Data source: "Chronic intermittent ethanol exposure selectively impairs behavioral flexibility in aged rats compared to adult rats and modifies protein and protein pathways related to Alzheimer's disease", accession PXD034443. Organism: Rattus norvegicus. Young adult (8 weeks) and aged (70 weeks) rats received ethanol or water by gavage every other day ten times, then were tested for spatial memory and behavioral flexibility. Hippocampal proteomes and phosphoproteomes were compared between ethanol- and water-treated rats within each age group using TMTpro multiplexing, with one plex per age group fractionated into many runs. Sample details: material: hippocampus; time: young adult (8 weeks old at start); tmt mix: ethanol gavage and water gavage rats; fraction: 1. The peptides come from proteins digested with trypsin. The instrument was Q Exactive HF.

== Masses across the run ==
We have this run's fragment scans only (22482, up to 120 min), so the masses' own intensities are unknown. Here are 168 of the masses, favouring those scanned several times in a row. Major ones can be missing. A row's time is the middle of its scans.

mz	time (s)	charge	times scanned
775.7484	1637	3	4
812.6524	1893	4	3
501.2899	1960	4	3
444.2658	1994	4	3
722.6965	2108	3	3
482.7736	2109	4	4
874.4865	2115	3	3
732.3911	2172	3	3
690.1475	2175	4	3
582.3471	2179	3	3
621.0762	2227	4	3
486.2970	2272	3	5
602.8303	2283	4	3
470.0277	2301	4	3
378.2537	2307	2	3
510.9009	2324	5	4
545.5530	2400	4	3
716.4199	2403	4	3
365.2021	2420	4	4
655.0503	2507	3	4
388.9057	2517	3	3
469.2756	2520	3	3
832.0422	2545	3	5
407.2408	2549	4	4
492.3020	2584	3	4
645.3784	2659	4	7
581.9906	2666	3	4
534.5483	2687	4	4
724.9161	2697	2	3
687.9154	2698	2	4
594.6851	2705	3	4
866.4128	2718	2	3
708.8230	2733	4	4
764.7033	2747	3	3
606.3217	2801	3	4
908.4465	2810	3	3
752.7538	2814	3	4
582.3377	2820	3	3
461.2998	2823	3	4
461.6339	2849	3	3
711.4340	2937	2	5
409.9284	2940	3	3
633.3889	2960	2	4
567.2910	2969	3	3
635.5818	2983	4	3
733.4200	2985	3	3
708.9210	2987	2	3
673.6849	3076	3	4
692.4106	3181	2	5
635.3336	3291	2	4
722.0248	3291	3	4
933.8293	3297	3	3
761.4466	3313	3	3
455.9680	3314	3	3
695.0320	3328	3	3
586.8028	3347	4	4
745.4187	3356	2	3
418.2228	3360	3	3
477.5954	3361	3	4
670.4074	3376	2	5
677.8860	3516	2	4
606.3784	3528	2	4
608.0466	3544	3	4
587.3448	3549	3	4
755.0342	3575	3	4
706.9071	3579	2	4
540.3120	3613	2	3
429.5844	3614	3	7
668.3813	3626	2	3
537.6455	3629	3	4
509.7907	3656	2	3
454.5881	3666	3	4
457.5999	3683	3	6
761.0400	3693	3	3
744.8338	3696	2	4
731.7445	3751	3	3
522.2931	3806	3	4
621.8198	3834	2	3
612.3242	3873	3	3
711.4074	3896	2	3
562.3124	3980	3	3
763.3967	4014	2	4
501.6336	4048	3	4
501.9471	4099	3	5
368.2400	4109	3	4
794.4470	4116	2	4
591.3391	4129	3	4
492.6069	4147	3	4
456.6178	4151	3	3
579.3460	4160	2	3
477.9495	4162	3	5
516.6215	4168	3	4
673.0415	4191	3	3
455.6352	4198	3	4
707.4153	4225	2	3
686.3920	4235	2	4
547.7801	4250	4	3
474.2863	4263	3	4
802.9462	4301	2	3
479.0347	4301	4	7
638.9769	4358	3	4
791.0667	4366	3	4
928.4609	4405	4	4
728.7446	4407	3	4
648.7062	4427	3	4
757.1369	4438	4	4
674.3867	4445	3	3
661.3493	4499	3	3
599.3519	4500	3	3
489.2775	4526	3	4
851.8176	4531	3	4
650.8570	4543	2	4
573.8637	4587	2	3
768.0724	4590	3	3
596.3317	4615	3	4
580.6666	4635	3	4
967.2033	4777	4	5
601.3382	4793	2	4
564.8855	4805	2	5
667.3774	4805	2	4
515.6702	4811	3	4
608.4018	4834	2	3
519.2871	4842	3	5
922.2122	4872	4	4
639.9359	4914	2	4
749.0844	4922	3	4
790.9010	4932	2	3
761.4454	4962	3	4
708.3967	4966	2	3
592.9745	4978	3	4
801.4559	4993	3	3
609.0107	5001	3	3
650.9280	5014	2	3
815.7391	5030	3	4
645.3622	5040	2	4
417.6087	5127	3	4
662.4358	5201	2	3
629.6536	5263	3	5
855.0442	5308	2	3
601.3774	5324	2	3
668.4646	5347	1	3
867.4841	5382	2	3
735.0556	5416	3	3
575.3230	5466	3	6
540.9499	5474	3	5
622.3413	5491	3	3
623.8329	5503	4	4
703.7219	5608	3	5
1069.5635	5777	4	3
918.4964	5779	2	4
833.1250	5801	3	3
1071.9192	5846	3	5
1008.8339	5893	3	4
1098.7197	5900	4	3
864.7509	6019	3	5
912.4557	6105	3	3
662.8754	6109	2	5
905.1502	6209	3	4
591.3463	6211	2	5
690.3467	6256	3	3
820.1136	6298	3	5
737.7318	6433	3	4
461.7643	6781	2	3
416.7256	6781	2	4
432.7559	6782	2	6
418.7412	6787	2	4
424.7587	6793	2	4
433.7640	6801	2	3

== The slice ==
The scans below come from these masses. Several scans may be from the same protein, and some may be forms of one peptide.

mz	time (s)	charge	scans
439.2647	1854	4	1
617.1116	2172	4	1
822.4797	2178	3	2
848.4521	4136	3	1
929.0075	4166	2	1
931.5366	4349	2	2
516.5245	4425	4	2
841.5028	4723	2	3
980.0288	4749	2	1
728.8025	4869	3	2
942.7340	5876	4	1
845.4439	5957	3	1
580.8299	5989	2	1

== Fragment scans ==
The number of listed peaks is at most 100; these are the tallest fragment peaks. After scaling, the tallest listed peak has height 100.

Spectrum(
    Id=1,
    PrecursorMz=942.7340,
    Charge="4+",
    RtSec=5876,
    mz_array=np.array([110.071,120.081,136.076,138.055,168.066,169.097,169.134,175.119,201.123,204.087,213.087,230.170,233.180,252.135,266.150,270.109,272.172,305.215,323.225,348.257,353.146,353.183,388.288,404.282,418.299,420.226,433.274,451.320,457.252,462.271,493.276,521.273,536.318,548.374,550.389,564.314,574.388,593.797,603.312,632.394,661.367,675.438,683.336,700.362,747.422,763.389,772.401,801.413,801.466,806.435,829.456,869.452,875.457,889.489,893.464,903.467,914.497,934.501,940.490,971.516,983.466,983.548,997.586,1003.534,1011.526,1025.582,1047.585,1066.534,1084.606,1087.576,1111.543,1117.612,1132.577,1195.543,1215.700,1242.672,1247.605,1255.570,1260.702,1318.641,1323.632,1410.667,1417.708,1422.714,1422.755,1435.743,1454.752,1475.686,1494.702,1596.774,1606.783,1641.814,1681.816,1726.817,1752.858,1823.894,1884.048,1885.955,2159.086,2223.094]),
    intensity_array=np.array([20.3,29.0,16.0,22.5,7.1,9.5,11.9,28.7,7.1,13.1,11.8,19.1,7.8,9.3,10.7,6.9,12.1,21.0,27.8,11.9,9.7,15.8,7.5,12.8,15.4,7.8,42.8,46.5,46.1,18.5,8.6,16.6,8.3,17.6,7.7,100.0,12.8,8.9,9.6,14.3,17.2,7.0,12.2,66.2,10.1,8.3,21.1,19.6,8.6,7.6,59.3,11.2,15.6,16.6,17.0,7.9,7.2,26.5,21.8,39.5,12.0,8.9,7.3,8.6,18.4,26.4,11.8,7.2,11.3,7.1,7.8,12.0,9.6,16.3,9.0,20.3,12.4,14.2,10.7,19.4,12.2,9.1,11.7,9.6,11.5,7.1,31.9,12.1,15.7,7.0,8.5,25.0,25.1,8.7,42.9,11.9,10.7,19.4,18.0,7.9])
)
Proposed peptide: [+304.2071]-GAMPPAPVPPGTPAPPGPAAMM[+15.9949]PDGTLGLTPPTTER
Assignment confidence: tentative, 45%
Other candidates: [+304.2071]-GAMPPAPVPPGTPAPPGPAAM[+15.9949]MPDGTLGLTPPTTER - tentative, 40%
The site of the modification is ambiguous.
Source protein: Non-POU domain-containing octamer-binding protein (Nono, Q5FVM4)
Assignments (first sequence): 175.119 [y1+]; 252.135 [int(PPG)]; 266.150 [int(PPA)]; 270.109 [int(PDG)]; 305.215 [tag ion]; 353.183 [int(PPGT)]; 420.226 [int(PAPPG)]; 433.274 [b2+]; 462.271 [int(PPAPV)]; 521.273 [int(PPGTPA)]; 536.318 [a3+]; 564.314 [b3+]; 603.312 [y5+]; 661.367 [b4+]; 683.336 [y6-NH3+]; 700.362 [y6+]; 801.413 [y7+]; 801.466 [a6+]; 829.456 [b6+]; 914.497 [y8+]; 971.516 [y9+]; 997.586 [a8+]; 1025.582 [b8+]; 1084.606 [y10+]; 1242.672 [y12+]; 1454.752 [y14+]; 2159.086 [y22-CH4SO+]; 2223.094 [y22+]

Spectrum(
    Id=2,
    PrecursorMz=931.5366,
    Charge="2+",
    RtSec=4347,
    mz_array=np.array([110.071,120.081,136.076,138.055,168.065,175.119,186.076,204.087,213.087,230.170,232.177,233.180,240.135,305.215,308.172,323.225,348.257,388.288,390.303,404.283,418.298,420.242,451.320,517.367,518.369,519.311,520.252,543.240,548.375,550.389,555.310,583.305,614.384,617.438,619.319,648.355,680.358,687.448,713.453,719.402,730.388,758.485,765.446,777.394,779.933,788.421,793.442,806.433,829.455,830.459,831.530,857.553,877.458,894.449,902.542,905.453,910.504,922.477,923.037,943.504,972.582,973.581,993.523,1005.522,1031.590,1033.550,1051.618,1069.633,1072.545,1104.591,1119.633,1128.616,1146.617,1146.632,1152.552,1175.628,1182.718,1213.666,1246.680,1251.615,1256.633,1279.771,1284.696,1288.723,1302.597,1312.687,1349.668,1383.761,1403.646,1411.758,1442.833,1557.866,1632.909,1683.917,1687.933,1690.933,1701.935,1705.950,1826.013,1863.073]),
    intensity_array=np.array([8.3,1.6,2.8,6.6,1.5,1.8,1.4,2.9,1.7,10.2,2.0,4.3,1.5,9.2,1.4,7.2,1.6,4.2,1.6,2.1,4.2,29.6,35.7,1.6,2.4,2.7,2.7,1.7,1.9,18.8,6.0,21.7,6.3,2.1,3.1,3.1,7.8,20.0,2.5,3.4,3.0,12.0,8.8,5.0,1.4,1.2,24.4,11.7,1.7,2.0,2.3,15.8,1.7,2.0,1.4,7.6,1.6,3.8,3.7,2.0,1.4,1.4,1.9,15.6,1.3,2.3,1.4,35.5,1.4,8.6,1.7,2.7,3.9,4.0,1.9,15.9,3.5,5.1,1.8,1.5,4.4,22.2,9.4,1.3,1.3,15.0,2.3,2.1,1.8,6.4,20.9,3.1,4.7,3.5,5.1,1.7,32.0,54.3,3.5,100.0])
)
Proposed peptide: [+304.2071]-DYPLPDVAHVK[+304.2071]
Assignment confidence: confident, 99%
Source protein: Cytochrome c oxidase subunit 4 isoform 1, mitochondrial (Cox4i1, P10888)
Assignments: 110.071 [Imm-H]; 136.076 [Imm-Y]; 213.087 [int(PD)]; 305.215 [tag ion]; 308.172 [int(VAH)]; 420.242 [b1+]; 451.320 [y1+]; 520.252 [int(PDVAH)]; 550.389 [y2+]; 555.310 [a2+]; 583.305 [b2+]; 619.319 [int(PDVAHV)]; 680.358 [b3+]; 687.448 [y3+]; 758.485 [y4+]; 765.446 [a4+]; 793.442 [b4+]; 857.553 [y5+]; 972.582 [y6+]; 973.581 [y6+ isotope]; 1005.522 [b6+]; 1051.618 [y7-H2O+]; 1069.633 [y7+]; 1104.591 [b7+]; 1175.628 [b8+]; 1182.718 [y8+]; 1279.771 [y9+]; 1284.696 [a9+]; 1312.687 [b9+]; 1383.761 [a10+]; 1411.758 [b10+]; 1442.833 [y10+]

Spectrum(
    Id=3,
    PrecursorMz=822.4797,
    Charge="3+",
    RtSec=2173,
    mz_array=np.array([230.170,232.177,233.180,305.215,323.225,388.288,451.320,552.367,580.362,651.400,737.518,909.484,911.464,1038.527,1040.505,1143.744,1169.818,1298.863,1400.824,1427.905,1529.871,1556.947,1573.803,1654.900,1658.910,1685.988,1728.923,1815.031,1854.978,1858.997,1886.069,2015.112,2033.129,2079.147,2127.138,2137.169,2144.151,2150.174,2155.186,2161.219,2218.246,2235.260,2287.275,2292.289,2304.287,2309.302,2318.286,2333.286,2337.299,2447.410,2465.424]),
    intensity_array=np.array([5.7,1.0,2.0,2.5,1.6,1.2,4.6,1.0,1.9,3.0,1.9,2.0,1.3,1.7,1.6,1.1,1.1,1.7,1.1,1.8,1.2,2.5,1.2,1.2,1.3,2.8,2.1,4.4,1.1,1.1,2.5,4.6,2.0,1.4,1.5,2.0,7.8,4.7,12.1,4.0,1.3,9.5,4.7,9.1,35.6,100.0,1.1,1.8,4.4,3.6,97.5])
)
Proposed peptide: [+304.2071]-K[+304.2071]K[+304.2071]EEEEEAEK[+304.2071]
Assignment confidence: fairly confident, 90%
Source protein: Electroneutral sodium bicarbonate exchanger 1 (Slc4a8, Q6RVG2)
Assignments: 305.215 [tag ion]; 451.320 [y1+]; 580.362 [y2+]; 651.400 [y3+]; 737.518 [b1+]; 909.484 [y5+]; 1038.527 [y6+]; 1169.818 [b2+]; 1298.863 [b3+]; 1427.905 [b4+]; 1556.947 [b5+]; 1685.988 [b6+]; 1728.923 [y9+]; 1815.031 [b7+]; 1886.069 [b8+]; 2015.112 [b9+]; 2465.424 [precursor+]

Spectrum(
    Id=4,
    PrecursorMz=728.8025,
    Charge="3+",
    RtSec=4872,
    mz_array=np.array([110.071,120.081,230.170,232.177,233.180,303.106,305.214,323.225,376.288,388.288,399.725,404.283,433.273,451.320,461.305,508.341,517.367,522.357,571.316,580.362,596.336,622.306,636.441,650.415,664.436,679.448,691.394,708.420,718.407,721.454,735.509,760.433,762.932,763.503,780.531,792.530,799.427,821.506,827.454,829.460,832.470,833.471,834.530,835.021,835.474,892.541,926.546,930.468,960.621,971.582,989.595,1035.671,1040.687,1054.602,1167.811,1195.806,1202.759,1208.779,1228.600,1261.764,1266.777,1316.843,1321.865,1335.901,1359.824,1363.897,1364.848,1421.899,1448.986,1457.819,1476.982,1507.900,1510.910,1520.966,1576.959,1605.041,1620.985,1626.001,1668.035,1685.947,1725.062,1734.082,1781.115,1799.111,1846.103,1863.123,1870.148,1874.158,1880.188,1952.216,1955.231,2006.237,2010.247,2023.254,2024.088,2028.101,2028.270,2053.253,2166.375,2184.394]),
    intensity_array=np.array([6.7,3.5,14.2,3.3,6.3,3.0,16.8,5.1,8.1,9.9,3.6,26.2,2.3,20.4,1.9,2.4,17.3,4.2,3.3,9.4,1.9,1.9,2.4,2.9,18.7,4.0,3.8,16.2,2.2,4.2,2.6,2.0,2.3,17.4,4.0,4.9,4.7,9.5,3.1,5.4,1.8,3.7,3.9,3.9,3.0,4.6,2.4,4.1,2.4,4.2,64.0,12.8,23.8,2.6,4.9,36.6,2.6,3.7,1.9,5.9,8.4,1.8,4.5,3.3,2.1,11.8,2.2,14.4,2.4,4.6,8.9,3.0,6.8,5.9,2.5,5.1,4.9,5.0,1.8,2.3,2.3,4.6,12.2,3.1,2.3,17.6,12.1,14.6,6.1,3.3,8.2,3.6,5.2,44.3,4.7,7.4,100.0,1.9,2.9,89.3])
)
Proposed peptide: [+304.2071]-VIFVK[+304.2071]PAIQEK[+304.2071]
Assignment confidence: confident, 99%
Source protein: MAGUK p55 subfamily member 3 (Mpp3, O88954)
Assignments: 120.081 [Imm-F]; 305.214 [tag ion]; 376.288 [a1+]; 404.283 [b1+]; 451.320 [y1+]; 517.367 [b2+]; 580.362 [y2+]; 636.441 [a3+]; 664.436 [b3+]; 679.448 [int(FVK[+304.2071])]; 691.394 [y3-NH3+]; 708.420 [y3+]; 735.509 [a4+]; 763.503 [b4+]; 792.530 [int(IFVK[+304.2071])]; 821.506 [y4+]; 892.541 [y5+]; 971.582 [y6-H2O+]; 989.595 [y6+]; 1167.811 [a5+]; 1195.806 [b5+]; 1335.901 [a7+]; 1363.897 [b7+]; 1421.899 [y7+]; 1448.986 [a8+]; 1476.982 [b8+]; 1520.966 [y8+]; 1605.041 [b9+]; 1668.035 [y9+]; 1734.082 [b10+]; 1781.115 [y10+]; 2184.394 [precursor+]

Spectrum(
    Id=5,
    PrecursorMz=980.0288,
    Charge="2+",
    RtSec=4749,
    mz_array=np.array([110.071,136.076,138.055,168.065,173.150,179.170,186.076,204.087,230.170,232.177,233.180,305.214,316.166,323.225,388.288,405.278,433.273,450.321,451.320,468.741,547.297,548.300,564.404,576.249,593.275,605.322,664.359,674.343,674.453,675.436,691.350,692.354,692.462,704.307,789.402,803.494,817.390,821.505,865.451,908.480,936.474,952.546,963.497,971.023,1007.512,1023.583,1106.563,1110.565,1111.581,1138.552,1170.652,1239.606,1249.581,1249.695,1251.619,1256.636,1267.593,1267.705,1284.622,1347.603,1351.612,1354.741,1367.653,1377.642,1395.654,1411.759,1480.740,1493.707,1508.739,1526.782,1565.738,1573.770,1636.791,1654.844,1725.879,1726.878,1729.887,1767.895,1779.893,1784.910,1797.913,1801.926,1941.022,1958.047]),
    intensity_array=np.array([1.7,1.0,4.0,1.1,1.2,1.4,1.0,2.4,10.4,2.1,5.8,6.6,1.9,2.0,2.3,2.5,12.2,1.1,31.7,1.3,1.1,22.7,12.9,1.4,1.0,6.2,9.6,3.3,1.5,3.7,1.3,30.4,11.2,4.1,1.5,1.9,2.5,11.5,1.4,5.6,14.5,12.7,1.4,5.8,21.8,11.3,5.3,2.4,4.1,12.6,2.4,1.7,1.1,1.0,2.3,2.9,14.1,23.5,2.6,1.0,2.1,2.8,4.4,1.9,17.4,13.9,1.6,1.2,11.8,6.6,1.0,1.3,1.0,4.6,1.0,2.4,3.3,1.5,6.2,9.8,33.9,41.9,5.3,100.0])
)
Proposed peptide: [+304.2071]-QDGSPFAMEQIK[+304.2071]
Assignment confidence: confident, 99%
Source protein: 3-hydroxyisobutyryl-CoA hydrolase, mitochondrial (Hibch, Q5XIE6)
Assignments: 305.214 [tag ion]; 316.166 [int(PFA)]; 405.278 [a1+]; 433.273 [b1+]; 451.320 [y1+]; 548.300 [b2+]; 564.404 [y2+]; 576.249 [int(PFAME)]; 605.322 [b3+]; 664.359 [a4+]; 674.343 [b4-H2O+]; 674.453 [y3-H2O+]; 675.436 [y3-NH3+]; 692.354 [b4+]; 692.462 [y3+]; 704.307 [int(PFAMEQ)]; 789.402 [b5+]; 803.494 [y4-H2O+]; 821.505 [y4+]; 908.480 [a6+]; 936.474 [b6+]; 952.546 [y5+]; 971.023 [precursor-H2O++]; 1007.512 [b7+]; 1023.583 [y6+]; 1138.552 [b8+]; 1170.652 [y7+]; 1239.606 [a9+]; 1249.581 [b9-H2O+]; 1249.695 [y8-H2O+]; 1267.593 [b9+]; 1267.705 [y8+]; 1354.741 [y9+]; 1367.653 [a10+]; 1377.642 [b10-H2O+]; 1395.654 [b10+]; 1411.759 [y10+]; 1480.740 [a11+]; 1508.739 [b11+]; 1526.782 [y11+]

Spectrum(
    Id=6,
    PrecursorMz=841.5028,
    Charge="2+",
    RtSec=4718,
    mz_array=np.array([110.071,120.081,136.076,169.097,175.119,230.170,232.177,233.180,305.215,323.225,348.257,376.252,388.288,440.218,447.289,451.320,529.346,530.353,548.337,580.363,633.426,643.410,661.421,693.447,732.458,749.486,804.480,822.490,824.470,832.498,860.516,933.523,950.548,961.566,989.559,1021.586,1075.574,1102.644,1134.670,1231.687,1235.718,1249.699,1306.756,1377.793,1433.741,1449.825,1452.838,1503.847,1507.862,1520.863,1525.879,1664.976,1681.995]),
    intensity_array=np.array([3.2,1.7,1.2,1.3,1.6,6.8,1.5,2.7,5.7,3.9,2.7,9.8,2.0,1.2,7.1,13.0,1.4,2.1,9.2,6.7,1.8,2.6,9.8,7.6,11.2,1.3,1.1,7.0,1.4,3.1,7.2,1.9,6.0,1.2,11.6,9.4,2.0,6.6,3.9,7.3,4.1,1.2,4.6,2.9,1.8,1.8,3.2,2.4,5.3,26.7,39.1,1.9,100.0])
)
Proposed peptide: [+304.2071]-AATLAQELEK[+304.2071]
Assignment confidence: confident, 99%
Source protein: Structural maintenance of chromosomes protein 1A (Smc1a, Q9Z1M9)
Assignments: 305.215 [tag ion]; 348.257 [a1+]; 376.252 [b1+]; 447.289 [b2+]; 451.320 [y1+]; 548.337 [b3+]; 580.363 [y2+]; 633.426 [a4+]; 643.410 [b4-H2O+]; 661.421 [b4+]; 693.447 [y3+]; 732.458 [b5+]; 804.480 [y4-H2O+]; 822.490 [y4+]; 832.498 [precursor-H2O++]; 860.516 [b6+]; 933.523 [y5-NH3+]; 950.548 [y5+]; 961.566 [a7+]; 989.559 [b7+]; 1021.586 [y6+]; 1102.644 [b8+]; 1134.670 [y7+]; 1231.687 [b9+]; 1235.718 [y8+]; 1306.756 [y9+]; 1681.995 [precursor+]

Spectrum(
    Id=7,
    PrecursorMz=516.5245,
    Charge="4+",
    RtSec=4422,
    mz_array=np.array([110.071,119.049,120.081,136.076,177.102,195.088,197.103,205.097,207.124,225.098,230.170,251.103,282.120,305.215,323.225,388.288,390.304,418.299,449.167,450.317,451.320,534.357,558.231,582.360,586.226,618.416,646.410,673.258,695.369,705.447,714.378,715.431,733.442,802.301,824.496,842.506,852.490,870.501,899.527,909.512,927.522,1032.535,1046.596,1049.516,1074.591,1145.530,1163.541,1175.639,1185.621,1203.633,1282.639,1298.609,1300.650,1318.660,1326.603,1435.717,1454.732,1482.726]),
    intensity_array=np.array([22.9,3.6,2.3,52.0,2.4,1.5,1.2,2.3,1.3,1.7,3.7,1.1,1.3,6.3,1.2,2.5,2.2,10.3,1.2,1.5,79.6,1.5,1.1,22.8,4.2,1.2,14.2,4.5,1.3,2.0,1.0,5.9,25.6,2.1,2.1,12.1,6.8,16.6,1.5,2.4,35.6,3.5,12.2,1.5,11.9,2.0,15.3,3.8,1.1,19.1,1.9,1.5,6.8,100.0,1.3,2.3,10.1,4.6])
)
Proposed peptide: [+304.2071]-LVESHGFEDYMK[+304.2071]
Assignment confidence: confident, 99%
Source protein: Fatty acid-binding protein 5 (Fabp5, P55053)
Assignments: 110.071 [Imm-H]; 120.081 [Imm-F]; 136.076 [Imm-Y]; 177.102 [int(GF-CO)]; 195.088 [int(HG)]; 197.103 [int(SH-CO)]; 205.097 [int(GF)]; 225.098 [int(SH)]; 282.120 [int(SHG)]; 305.215 [tag ion]; 390.304 [a1+]; 418.299 [b1+]; 449.167 [int(GFED)]; 451.320 [y1+]; 582.360 [y2+]; 618.416 [a3+]; 646.410 [b3+]; 705.447 [a4+]; 715.431 [b4-H2O+]; 733.442 [b4+]; 842.506 [a5+]; 852.490 [b5-H2O+]; 870.501 [b5+]; 899.527 [a6+]; 909.512 [b6-H2O+]; 927.522 [b6+]; 1046.596 [a7+]; 1074.591 [b7+]; 1175.639 [a8+]; 1185.621 [b8-H2O+]; 1203.633 [b8+]; 1300.650 [b9-H2O+]; 1318.660 [b9+]

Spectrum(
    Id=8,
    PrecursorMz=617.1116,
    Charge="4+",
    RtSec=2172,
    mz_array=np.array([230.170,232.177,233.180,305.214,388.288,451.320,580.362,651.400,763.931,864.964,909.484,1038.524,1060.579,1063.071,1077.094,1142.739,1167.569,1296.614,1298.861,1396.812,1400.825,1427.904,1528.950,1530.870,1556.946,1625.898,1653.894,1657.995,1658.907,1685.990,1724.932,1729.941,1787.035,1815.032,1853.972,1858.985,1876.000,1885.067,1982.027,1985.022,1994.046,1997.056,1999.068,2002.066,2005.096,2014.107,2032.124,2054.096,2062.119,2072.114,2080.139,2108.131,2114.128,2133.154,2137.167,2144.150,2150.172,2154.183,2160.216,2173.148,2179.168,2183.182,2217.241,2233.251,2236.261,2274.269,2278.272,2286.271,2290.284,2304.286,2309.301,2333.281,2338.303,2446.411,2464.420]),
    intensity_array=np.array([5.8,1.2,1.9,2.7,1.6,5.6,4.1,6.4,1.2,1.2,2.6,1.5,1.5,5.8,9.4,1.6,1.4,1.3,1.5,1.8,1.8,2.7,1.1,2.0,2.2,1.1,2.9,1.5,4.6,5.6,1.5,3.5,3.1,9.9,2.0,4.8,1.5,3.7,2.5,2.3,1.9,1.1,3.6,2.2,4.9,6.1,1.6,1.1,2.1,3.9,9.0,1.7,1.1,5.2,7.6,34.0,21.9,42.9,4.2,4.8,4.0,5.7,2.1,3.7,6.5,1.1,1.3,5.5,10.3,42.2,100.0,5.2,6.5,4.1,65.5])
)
The same neutral mass as scan 3, in a different charge state and at about the same time. Recurring here: that scan's b5+, b6+, b7+, y1+, y2+, y3+, y5+ and y6+.
Proposed peptide: [+304.2071]-K[+304.2071]K[+304.2071]EEEEEAEK[+304.2071]
Assignment confidence: fairly confident, 90%
Source protein: Electroneutral sodium bicarbonate exchanger 1 (Slc4a8, Q6RVG2)
Assignments: 305.214 [tag ion]; 451.320 [y1+]; 580.362 [y2+]; 651.400 [y3+]; 864.964 [y9++]; 909.484 [y5+]; 1038.524 [y6+]; 1167.569 [y7+]; 1296.614 [y8+]; 1298.861 [b3+]; 1427.904 [b4+]; 1528.950 [a5+]; 1556.946 [b5+]; 1657.995 [a6+]; 1685.990 [b6+]; 1787.035 [a7+]; 1815.032 [b7+]

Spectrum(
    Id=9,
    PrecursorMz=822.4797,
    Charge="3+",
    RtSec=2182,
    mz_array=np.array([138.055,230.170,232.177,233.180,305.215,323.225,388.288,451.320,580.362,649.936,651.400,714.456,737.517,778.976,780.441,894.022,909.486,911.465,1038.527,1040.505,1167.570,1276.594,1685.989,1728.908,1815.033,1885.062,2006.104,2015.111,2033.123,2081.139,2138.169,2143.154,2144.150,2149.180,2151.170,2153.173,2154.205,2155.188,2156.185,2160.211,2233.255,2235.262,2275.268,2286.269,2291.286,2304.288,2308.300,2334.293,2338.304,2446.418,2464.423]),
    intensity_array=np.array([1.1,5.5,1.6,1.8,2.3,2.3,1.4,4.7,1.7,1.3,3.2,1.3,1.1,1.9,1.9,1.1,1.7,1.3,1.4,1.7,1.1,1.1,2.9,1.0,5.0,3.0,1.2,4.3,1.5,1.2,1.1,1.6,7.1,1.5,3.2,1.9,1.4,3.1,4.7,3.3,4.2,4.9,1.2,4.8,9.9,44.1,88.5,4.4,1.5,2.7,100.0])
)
Same precursor as scan 3 and at about the same time. The peaks in common include scan 3's b7+, b9+, y1+, y2+, y3+, y5+, y6+ and y9+.
Proposed peptide: [+304.2071]-K[+304.2071]K[+304.2071]EEEEEAEK[+304.2071]
Assignment confidence: fairly confident, 90%
Source protein: Electroneutral sodium bicarbonate exchanger 1 (Slc4a8, Q6RVG2)
Assignments: 305.215 [tag ion]; 451.320 [y1+]; 580.362 [y2+]; 649.936 [b3++]; 651.400 [y3+]; 714.456 [b4++]; 737.517 [b1+]; 778.976 [b5++]; 780.441 [y4+]; 909.486 [y5+]; 1038.527 [y6+]; 1167.570 [y7+]; 1685.989 [b6+]; 1728.908 [y9+]; 1815.033 [b7+]; 2015.111 [b9+]

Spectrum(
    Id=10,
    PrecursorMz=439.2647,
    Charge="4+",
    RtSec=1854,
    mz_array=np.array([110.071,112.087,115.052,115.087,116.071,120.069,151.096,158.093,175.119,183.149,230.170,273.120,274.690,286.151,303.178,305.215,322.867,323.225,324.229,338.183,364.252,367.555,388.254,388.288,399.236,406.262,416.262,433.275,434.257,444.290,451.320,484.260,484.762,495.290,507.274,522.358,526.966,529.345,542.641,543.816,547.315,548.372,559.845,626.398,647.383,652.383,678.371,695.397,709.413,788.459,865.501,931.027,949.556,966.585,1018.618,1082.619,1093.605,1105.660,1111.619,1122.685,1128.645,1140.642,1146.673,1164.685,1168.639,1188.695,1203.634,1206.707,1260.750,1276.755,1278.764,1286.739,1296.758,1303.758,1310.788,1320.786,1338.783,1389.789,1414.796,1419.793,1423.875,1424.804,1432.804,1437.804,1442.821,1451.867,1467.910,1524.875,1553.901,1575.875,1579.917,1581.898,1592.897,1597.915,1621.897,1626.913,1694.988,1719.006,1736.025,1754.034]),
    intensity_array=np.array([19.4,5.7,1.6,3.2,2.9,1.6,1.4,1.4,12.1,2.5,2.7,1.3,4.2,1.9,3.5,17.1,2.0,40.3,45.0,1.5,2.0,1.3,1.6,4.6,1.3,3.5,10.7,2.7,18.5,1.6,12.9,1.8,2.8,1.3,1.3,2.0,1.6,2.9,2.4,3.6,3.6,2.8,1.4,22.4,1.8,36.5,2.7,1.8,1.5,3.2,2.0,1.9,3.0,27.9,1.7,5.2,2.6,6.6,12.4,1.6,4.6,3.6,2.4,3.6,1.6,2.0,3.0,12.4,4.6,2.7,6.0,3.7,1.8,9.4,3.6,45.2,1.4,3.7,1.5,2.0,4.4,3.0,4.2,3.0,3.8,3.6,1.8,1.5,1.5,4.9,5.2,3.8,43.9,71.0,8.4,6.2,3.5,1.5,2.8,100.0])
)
Proposed peptide: [+304.2071]-EPTRPSRPILQR
Assignment confidence: confident, 99%
Source protein: ubiquitinyl hydrolase 1 (Otud7b, A0A0G2K5N0)
Assignments: 112.087 [Imm-R-NH3]; 158.093 [y1-NH3+]; 175.119 [y1+]; 286.151 [y2-NH3+]; 303.178 [y2+]; 305.215 [tag ion]; 322.867 [y8+++]; 324.229 [int(PIL)]; 399.236 [y3-NH3+]; 406.262 [a1+]; 416.262 [y3+]; 434.257 [b1+]; 529.345 [y4+]; 626.398 [y5+]; 652.383 [y11-NH3++]; 695.397 [int(PTRPSR)]; 788.459 [b4+]; 949.556 [y8-NH3+]; 966.585 [y8+]; 1105.660 [y9-NH3+]; 1111.619 [b7-NH3+]; 1122.685 [y9+]; 1128.645 [b7+]; 1206.707 [y10-NH3+]; 1303.758 [y11-NH3+]; 1310.788 [a9+]; 1320.786 [y11+]; 1338.783 [b9+]; 1423.875 [a10+]; 1451.867 [b10+]; 1579.917 [b11+]; 1754.034 [precursor+]

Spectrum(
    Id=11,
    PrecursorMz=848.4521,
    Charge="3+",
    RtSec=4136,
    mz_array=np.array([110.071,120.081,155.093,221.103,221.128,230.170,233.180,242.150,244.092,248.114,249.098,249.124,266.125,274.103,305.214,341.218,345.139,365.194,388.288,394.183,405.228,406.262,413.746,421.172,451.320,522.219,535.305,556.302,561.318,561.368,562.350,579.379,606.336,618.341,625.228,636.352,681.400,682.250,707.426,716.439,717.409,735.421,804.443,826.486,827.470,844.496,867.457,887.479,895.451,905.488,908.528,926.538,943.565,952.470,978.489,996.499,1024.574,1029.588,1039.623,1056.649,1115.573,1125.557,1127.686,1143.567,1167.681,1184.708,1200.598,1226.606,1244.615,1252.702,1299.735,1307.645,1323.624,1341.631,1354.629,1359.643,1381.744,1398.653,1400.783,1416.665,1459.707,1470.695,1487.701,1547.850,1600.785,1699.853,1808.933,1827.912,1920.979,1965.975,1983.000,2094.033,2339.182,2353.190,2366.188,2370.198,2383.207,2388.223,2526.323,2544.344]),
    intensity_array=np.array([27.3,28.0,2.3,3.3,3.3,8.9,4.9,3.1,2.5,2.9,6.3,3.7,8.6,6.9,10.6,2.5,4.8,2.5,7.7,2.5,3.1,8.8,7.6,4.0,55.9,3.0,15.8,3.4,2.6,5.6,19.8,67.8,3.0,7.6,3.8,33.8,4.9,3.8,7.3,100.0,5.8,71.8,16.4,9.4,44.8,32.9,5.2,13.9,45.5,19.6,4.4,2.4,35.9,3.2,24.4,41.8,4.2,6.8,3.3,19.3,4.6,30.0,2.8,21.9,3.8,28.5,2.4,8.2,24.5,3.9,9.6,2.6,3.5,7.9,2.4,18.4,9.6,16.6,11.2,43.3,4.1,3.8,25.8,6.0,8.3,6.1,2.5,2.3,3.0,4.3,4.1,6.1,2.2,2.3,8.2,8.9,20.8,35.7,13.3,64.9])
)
Proposed peptide: [+304.2071]-TETVC[+57.0215]TFTDGALVQHQK[+304.2071]
Assignment confidence: confident, 99%
Source protein: Fatty acid-binding protein 5 (Fabp5, P55053)
Assignments: 110.071 [Imm-H]; 120.081 [Imm-F]; 221.128 [int(TF-CO)]; 242.150 [int(GAL)]; 244.092 [int(DGA)]; 249.124 [int(TF)]; 266.125 [int(QH)]; 274.103 [int(TDG)]; 305.214 [tag ion]; 341.218 [int(LVQ)]; 345.139 [int(TDGA)]; 365.194 [int(VQH)]; 394.183 [int(QHQ)]; 406.262 [b1+]; 421.172 [int(FTDG)]; 451.320 [y1+]; 535.305 [b2+]; 561.368 [y2-H2O+]; 562.350 [y2-NH3+]; 579.379 [y2+]; 618.341 [b3-H2O+]; 636.352 [b3+]; 707.426 [a4+]; 716.439 [y3+]; 717.409 [b4-H2O+]; 735.421 [b4+]; 826.486 [y4-H2O+]; 827.470 [y4-NH3+]; 844.496 [y4+]; 867.457 [a5+]; 895.451 [b5+]; 926.538 [y5-NH3+]; 943.565 [y5+]; 978.489 [b6-H2O+]; 996.499 [b6+]; 1039.623 [y6-NH3+]; 1056.649 [y6+]; 1115.573 [a7+]; 1125.557 [b7-H2O+]; 1127.686 [y7+]; 1143.567 [b7+]; 1167.681 [y8-NH3+]; 1184.708 [y8+]; 1226.606 [b8-H2O+]; 1244.615 [b8+]; 1299.735 [y9+]; 1341.631 [b9-H2O+]; 1359.643 [b9+]; 1398.653 [b10-H2O+]; 1400.783 [y10+]; 1416.665 [b10+]; 1459.707 [a11+]; 1487.701 [b11+]; 1547.850 [y11+]; 1600.785 [b12+]; 1699.853 [b13+]; 1808.933 [y13+]; 1827.912 [b14+]

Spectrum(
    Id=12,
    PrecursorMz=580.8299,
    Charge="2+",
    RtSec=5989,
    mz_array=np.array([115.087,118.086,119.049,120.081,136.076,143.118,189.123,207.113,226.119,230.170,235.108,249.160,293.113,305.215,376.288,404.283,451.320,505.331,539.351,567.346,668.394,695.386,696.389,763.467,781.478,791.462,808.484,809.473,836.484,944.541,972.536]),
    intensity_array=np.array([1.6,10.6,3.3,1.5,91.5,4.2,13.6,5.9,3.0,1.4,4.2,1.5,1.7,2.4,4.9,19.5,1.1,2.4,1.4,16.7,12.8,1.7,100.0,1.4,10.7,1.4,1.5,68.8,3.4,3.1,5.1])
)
Proposed peptide: [+304.2071]-VYELYAV
Assignment confidence: confident, 99%
Source protein: Transmembrane protein 11, mitochondrial (Tmem11, B0BN86)
Assignments: 118.086 [y1+]; 136.076 [Imm-Y]; 189.123 [y2+]; 207.113 [int(YA-CO)]; 235.108 [int(YA)]; 293.113 [int(YE)]; 305.215 [tag ion]; 376.288 [a1+]; 404.283 [b1+]; 539.351 [a2+]; 567.346 [b2+]; 668.394 [a3+]; 696.389 [b3+]; 781.478 [a4+]; 791.462 [b4-H2O+]; 809.473 [b4+]; 944.541 [a5+]; 972.536 [b5+]

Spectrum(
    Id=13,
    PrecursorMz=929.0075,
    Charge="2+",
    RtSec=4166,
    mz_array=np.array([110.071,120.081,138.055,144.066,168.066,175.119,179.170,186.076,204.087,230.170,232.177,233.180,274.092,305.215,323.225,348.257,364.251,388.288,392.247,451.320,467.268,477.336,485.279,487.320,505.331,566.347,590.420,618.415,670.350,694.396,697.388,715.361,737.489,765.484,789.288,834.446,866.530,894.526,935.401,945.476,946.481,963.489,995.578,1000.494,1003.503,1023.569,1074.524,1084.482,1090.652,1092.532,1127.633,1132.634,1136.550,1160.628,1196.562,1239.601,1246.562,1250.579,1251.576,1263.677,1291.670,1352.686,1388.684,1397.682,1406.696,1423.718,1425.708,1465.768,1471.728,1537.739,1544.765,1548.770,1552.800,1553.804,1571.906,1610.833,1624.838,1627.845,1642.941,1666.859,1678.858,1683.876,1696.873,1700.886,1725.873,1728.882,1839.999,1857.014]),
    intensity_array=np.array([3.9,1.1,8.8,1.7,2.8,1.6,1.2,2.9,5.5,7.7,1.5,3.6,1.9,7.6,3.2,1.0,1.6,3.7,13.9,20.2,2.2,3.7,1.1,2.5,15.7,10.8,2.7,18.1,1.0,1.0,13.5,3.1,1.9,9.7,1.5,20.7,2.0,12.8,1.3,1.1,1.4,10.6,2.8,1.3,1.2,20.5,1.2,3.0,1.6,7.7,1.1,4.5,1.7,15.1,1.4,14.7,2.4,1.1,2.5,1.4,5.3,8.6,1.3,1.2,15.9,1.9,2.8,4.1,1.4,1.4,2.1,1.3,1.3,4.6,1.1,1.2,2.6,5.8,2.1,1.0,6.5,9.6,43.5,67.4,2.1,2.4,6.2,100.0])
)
Proposed peptide: [+304.2071]-SIIFEEHMDK[+304.2071]
Assignment confidence: confident, 99%
Source protein: 3-hydroxyisobutyryl-CoA hydrolase, mitochondrial (Hibch, Q5XIE6)
Assignments: 110.071 [Imm-H]; 120.081 [Imm-F]; 305.215 [tag ion]; 364.251 [a1+]; 392.247 [b1+]; 451.320 [y1+]; 477.336 [a2+]; 487.320 [b2-H2O+]; 505.331 [b2+]; 566.347 [y2+]; 590.420 [a3+]; 618.415 [b3+]; 697.388 [y3+]; 737.489 [a4+]; 765.484 [b4+]; 834.446 [y4+]; 866.530 [a5+]; 894.526 [b5+]; 945.476 [y5-H2O+]; 963.489 [y5+]; 995.578 [a6+]; 1023.569 [b6+]; 1074.524 [y6-H2O+]; 1092.532 [y6+]; 1132.634 [a7+]; 1160.628 [b7+]; 1239.601 [y7+]; 1263.677 [a8+]; 1291.670 [b8+]; 1352.686 [y8+]; 1388.684 [b9-H2O+]; 1406.696 [b9+]; 1465.768 [y9+]; 1857.014 [precursor+]

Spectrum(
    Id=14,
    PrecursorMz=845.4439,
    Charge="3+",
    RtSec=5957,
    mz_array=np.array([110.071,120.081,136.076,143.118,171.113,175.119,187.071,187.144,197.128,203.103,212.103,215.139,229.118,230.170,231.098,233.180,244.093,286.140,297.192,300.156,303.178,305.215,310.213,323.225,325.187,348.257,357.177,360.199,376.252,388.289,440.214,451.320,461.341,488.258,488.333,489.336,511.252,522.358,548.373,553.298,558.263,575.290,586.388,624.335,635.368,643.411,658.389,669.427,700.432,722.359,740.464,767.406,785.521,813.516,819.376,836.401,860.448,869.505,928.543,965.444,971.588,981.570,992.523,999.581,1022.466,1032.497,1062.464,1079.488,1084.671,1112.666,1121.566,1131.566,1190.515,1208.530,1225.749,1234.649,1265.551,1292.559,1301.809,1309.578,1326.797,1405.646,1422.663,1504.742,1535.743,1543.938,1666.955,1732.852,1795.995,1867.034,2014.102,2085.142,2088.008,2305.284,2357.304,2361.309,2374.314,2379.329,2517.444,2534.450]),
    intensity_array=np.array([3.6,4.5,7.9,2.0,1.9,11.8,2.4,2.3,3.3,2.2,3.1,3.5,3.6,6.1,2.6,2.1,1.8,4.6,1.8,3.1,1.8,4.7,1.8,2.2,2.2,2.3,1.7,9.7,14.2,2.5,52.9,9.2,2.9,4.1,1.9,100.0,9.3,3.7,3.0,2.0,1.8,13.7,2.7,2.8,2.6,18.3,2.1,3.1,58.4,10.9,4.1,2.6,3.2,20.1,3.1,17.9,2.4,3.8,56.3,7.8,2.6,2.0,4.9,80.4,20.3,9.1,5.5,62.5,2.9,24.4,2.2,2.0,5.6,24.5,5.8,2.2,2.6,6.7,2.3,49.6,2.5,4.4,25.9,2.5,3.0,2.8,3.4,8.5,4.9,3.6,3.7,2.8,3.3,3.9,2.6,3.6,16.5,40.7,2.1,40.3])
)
Proposed peptide: [+304.2071]-ALPGGLDAIITEGGENFSQGQR
Assignment confidence: confident, 99%
Source protein: ATP-binding cassette sub-family C member 8 (Abcc8, Q09429)
Assignments: 120.081 [Imm-F]; 143.118 [int(GL-CO)]; 171.113 [int(GL)]; 175.119 [y1+]; 187.071 [int(DA)]; 187.144 [int(IT-CO)]; 197.128 [int(IT-H2O)]; 203.103 [int(TE-CO)]; 212.103 [int(PGG)]; 215.139 [int(IT)]; 229.118 [int(LD)]; 231.098 [int(TE)]; 244.093 [int(EN)]; 286.140 [int(GLD)]; 300.156 [int(LDA)]; 303.178 [y2+]; 305.215 [tag ion]; 325.187 [int(LPGG)]; 348.257 [a1+]; 357.177 [int(GLDA)]; 360.199 [y3+]; 376.252 [b1+]; 440.214 [int(PGGLD)]; 461.341 [a2+]; 488.258 [y4+]; 489.336 [b2+]; 511.252 [int(PGGLDA)]; 558.263 [y5-NH3+]; 575.290 [y5+]; 586.388 [b3+]; 643.411 [b4+]; 700.432 [b5+]; 722.359 [y6+]; 785.521 [a6+]; 813.516 [b6+]; 819.376 [y7-NH3+]; 836.401 [y7+]; 928.543 [b7+]; 965.444 [y8+]; 971.588 [a8+]; 981.570 [b8-H2O+]; 999.581 [b8+]; 1022.466 [y9+]; 1062.464 [y10-NH3+]; 1079.488 [y10+]; 1084.671 [a9+]; 1112.666 [b9+]; 1190.515 [y11-H2O+]; 1208.530 [y11+]; 1225.749 [b10+]; 1292.559 [y12-NH3+]; 1309.578 [y12+]; 1326.797 [b11+]; 1405.646 [y13-NH3+]; 1422.663 [y13+]; 1535.743 [y14+]

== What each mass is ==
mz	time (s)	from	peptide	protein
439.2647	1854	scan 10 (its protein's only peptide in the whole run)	[+304.2071]-EPTRPSRPILQR	Otud7b (rests on one peptide)
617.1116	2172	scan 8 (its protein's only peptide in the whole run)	[+304.2071]-K[+304.2071]K[+304.2071]EEEEEAEK[+304.2071]	Slc4a8 (rests on one peptide)
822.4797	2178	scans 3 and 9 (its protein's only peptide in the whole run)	[+304.2071]-K[+304.2071]K[+304.2071]EEEEEAEK[+304.2071]	Slc4a8 (rests on one peptide)
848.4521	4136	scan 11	[+304.2071]-TETVC[+57.0215]TFTDGALVQHQK[+304.2071]	Fabp5
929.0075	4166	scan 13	[+304.2071]-SIIFEEHMDK[+304.2071]	Hibch
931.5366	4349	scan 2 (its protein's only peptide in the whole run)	[+304.2071]-DYPLPDVAHVK[+304.2071]	Cox4i1 (rests on one peptide)
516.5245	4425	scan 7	[+304.2071]-LVESHGFEDYMK[+304.2071]	Fabp5
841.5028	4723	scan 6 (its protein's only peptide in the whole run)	[+304.2071]-AATLAQELEK[+304.2071]	Smc1a (rests on one peptide)
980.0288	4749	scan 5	[+304.2071]-QDGSPFAMEQIK[+304.2071]	Hibch
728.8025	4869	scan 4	[+304.2071]-VIFVK[+304.2071]PAIQEK[+304.2071]	Mpp3
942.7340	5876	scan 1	[+304.2071]-GAMPPAPVPPGTPAPPGPAAMM[+15.9949]PDGTLGLTPPTTER (site uncertain)	Nono
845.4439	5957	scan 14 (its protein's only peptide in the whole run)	[+304.2071]-ALPGGLDAIITEGGENFSQGQR	Abcc8 (rests on one peptide)
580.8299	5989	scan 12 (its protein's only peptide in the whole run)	[+304.2071]-VYELYAV	Tmem11 (rests on one peptide)

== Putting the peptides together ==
- Scans 5 and 13: 2 peptides of 3-hydroxyisobutyryl-CoA hydrolase, mitochondrial (Hibch, Q5XIE6). These scans cover residues 257-266 and 285-296 of its 385 residues.
- Scans 7 and 11: 2 peptides of Fatty acid-binding protein 5 (Fabp5, P55053). These scans cover residues 13-24 and 83-99 of its 135 residues.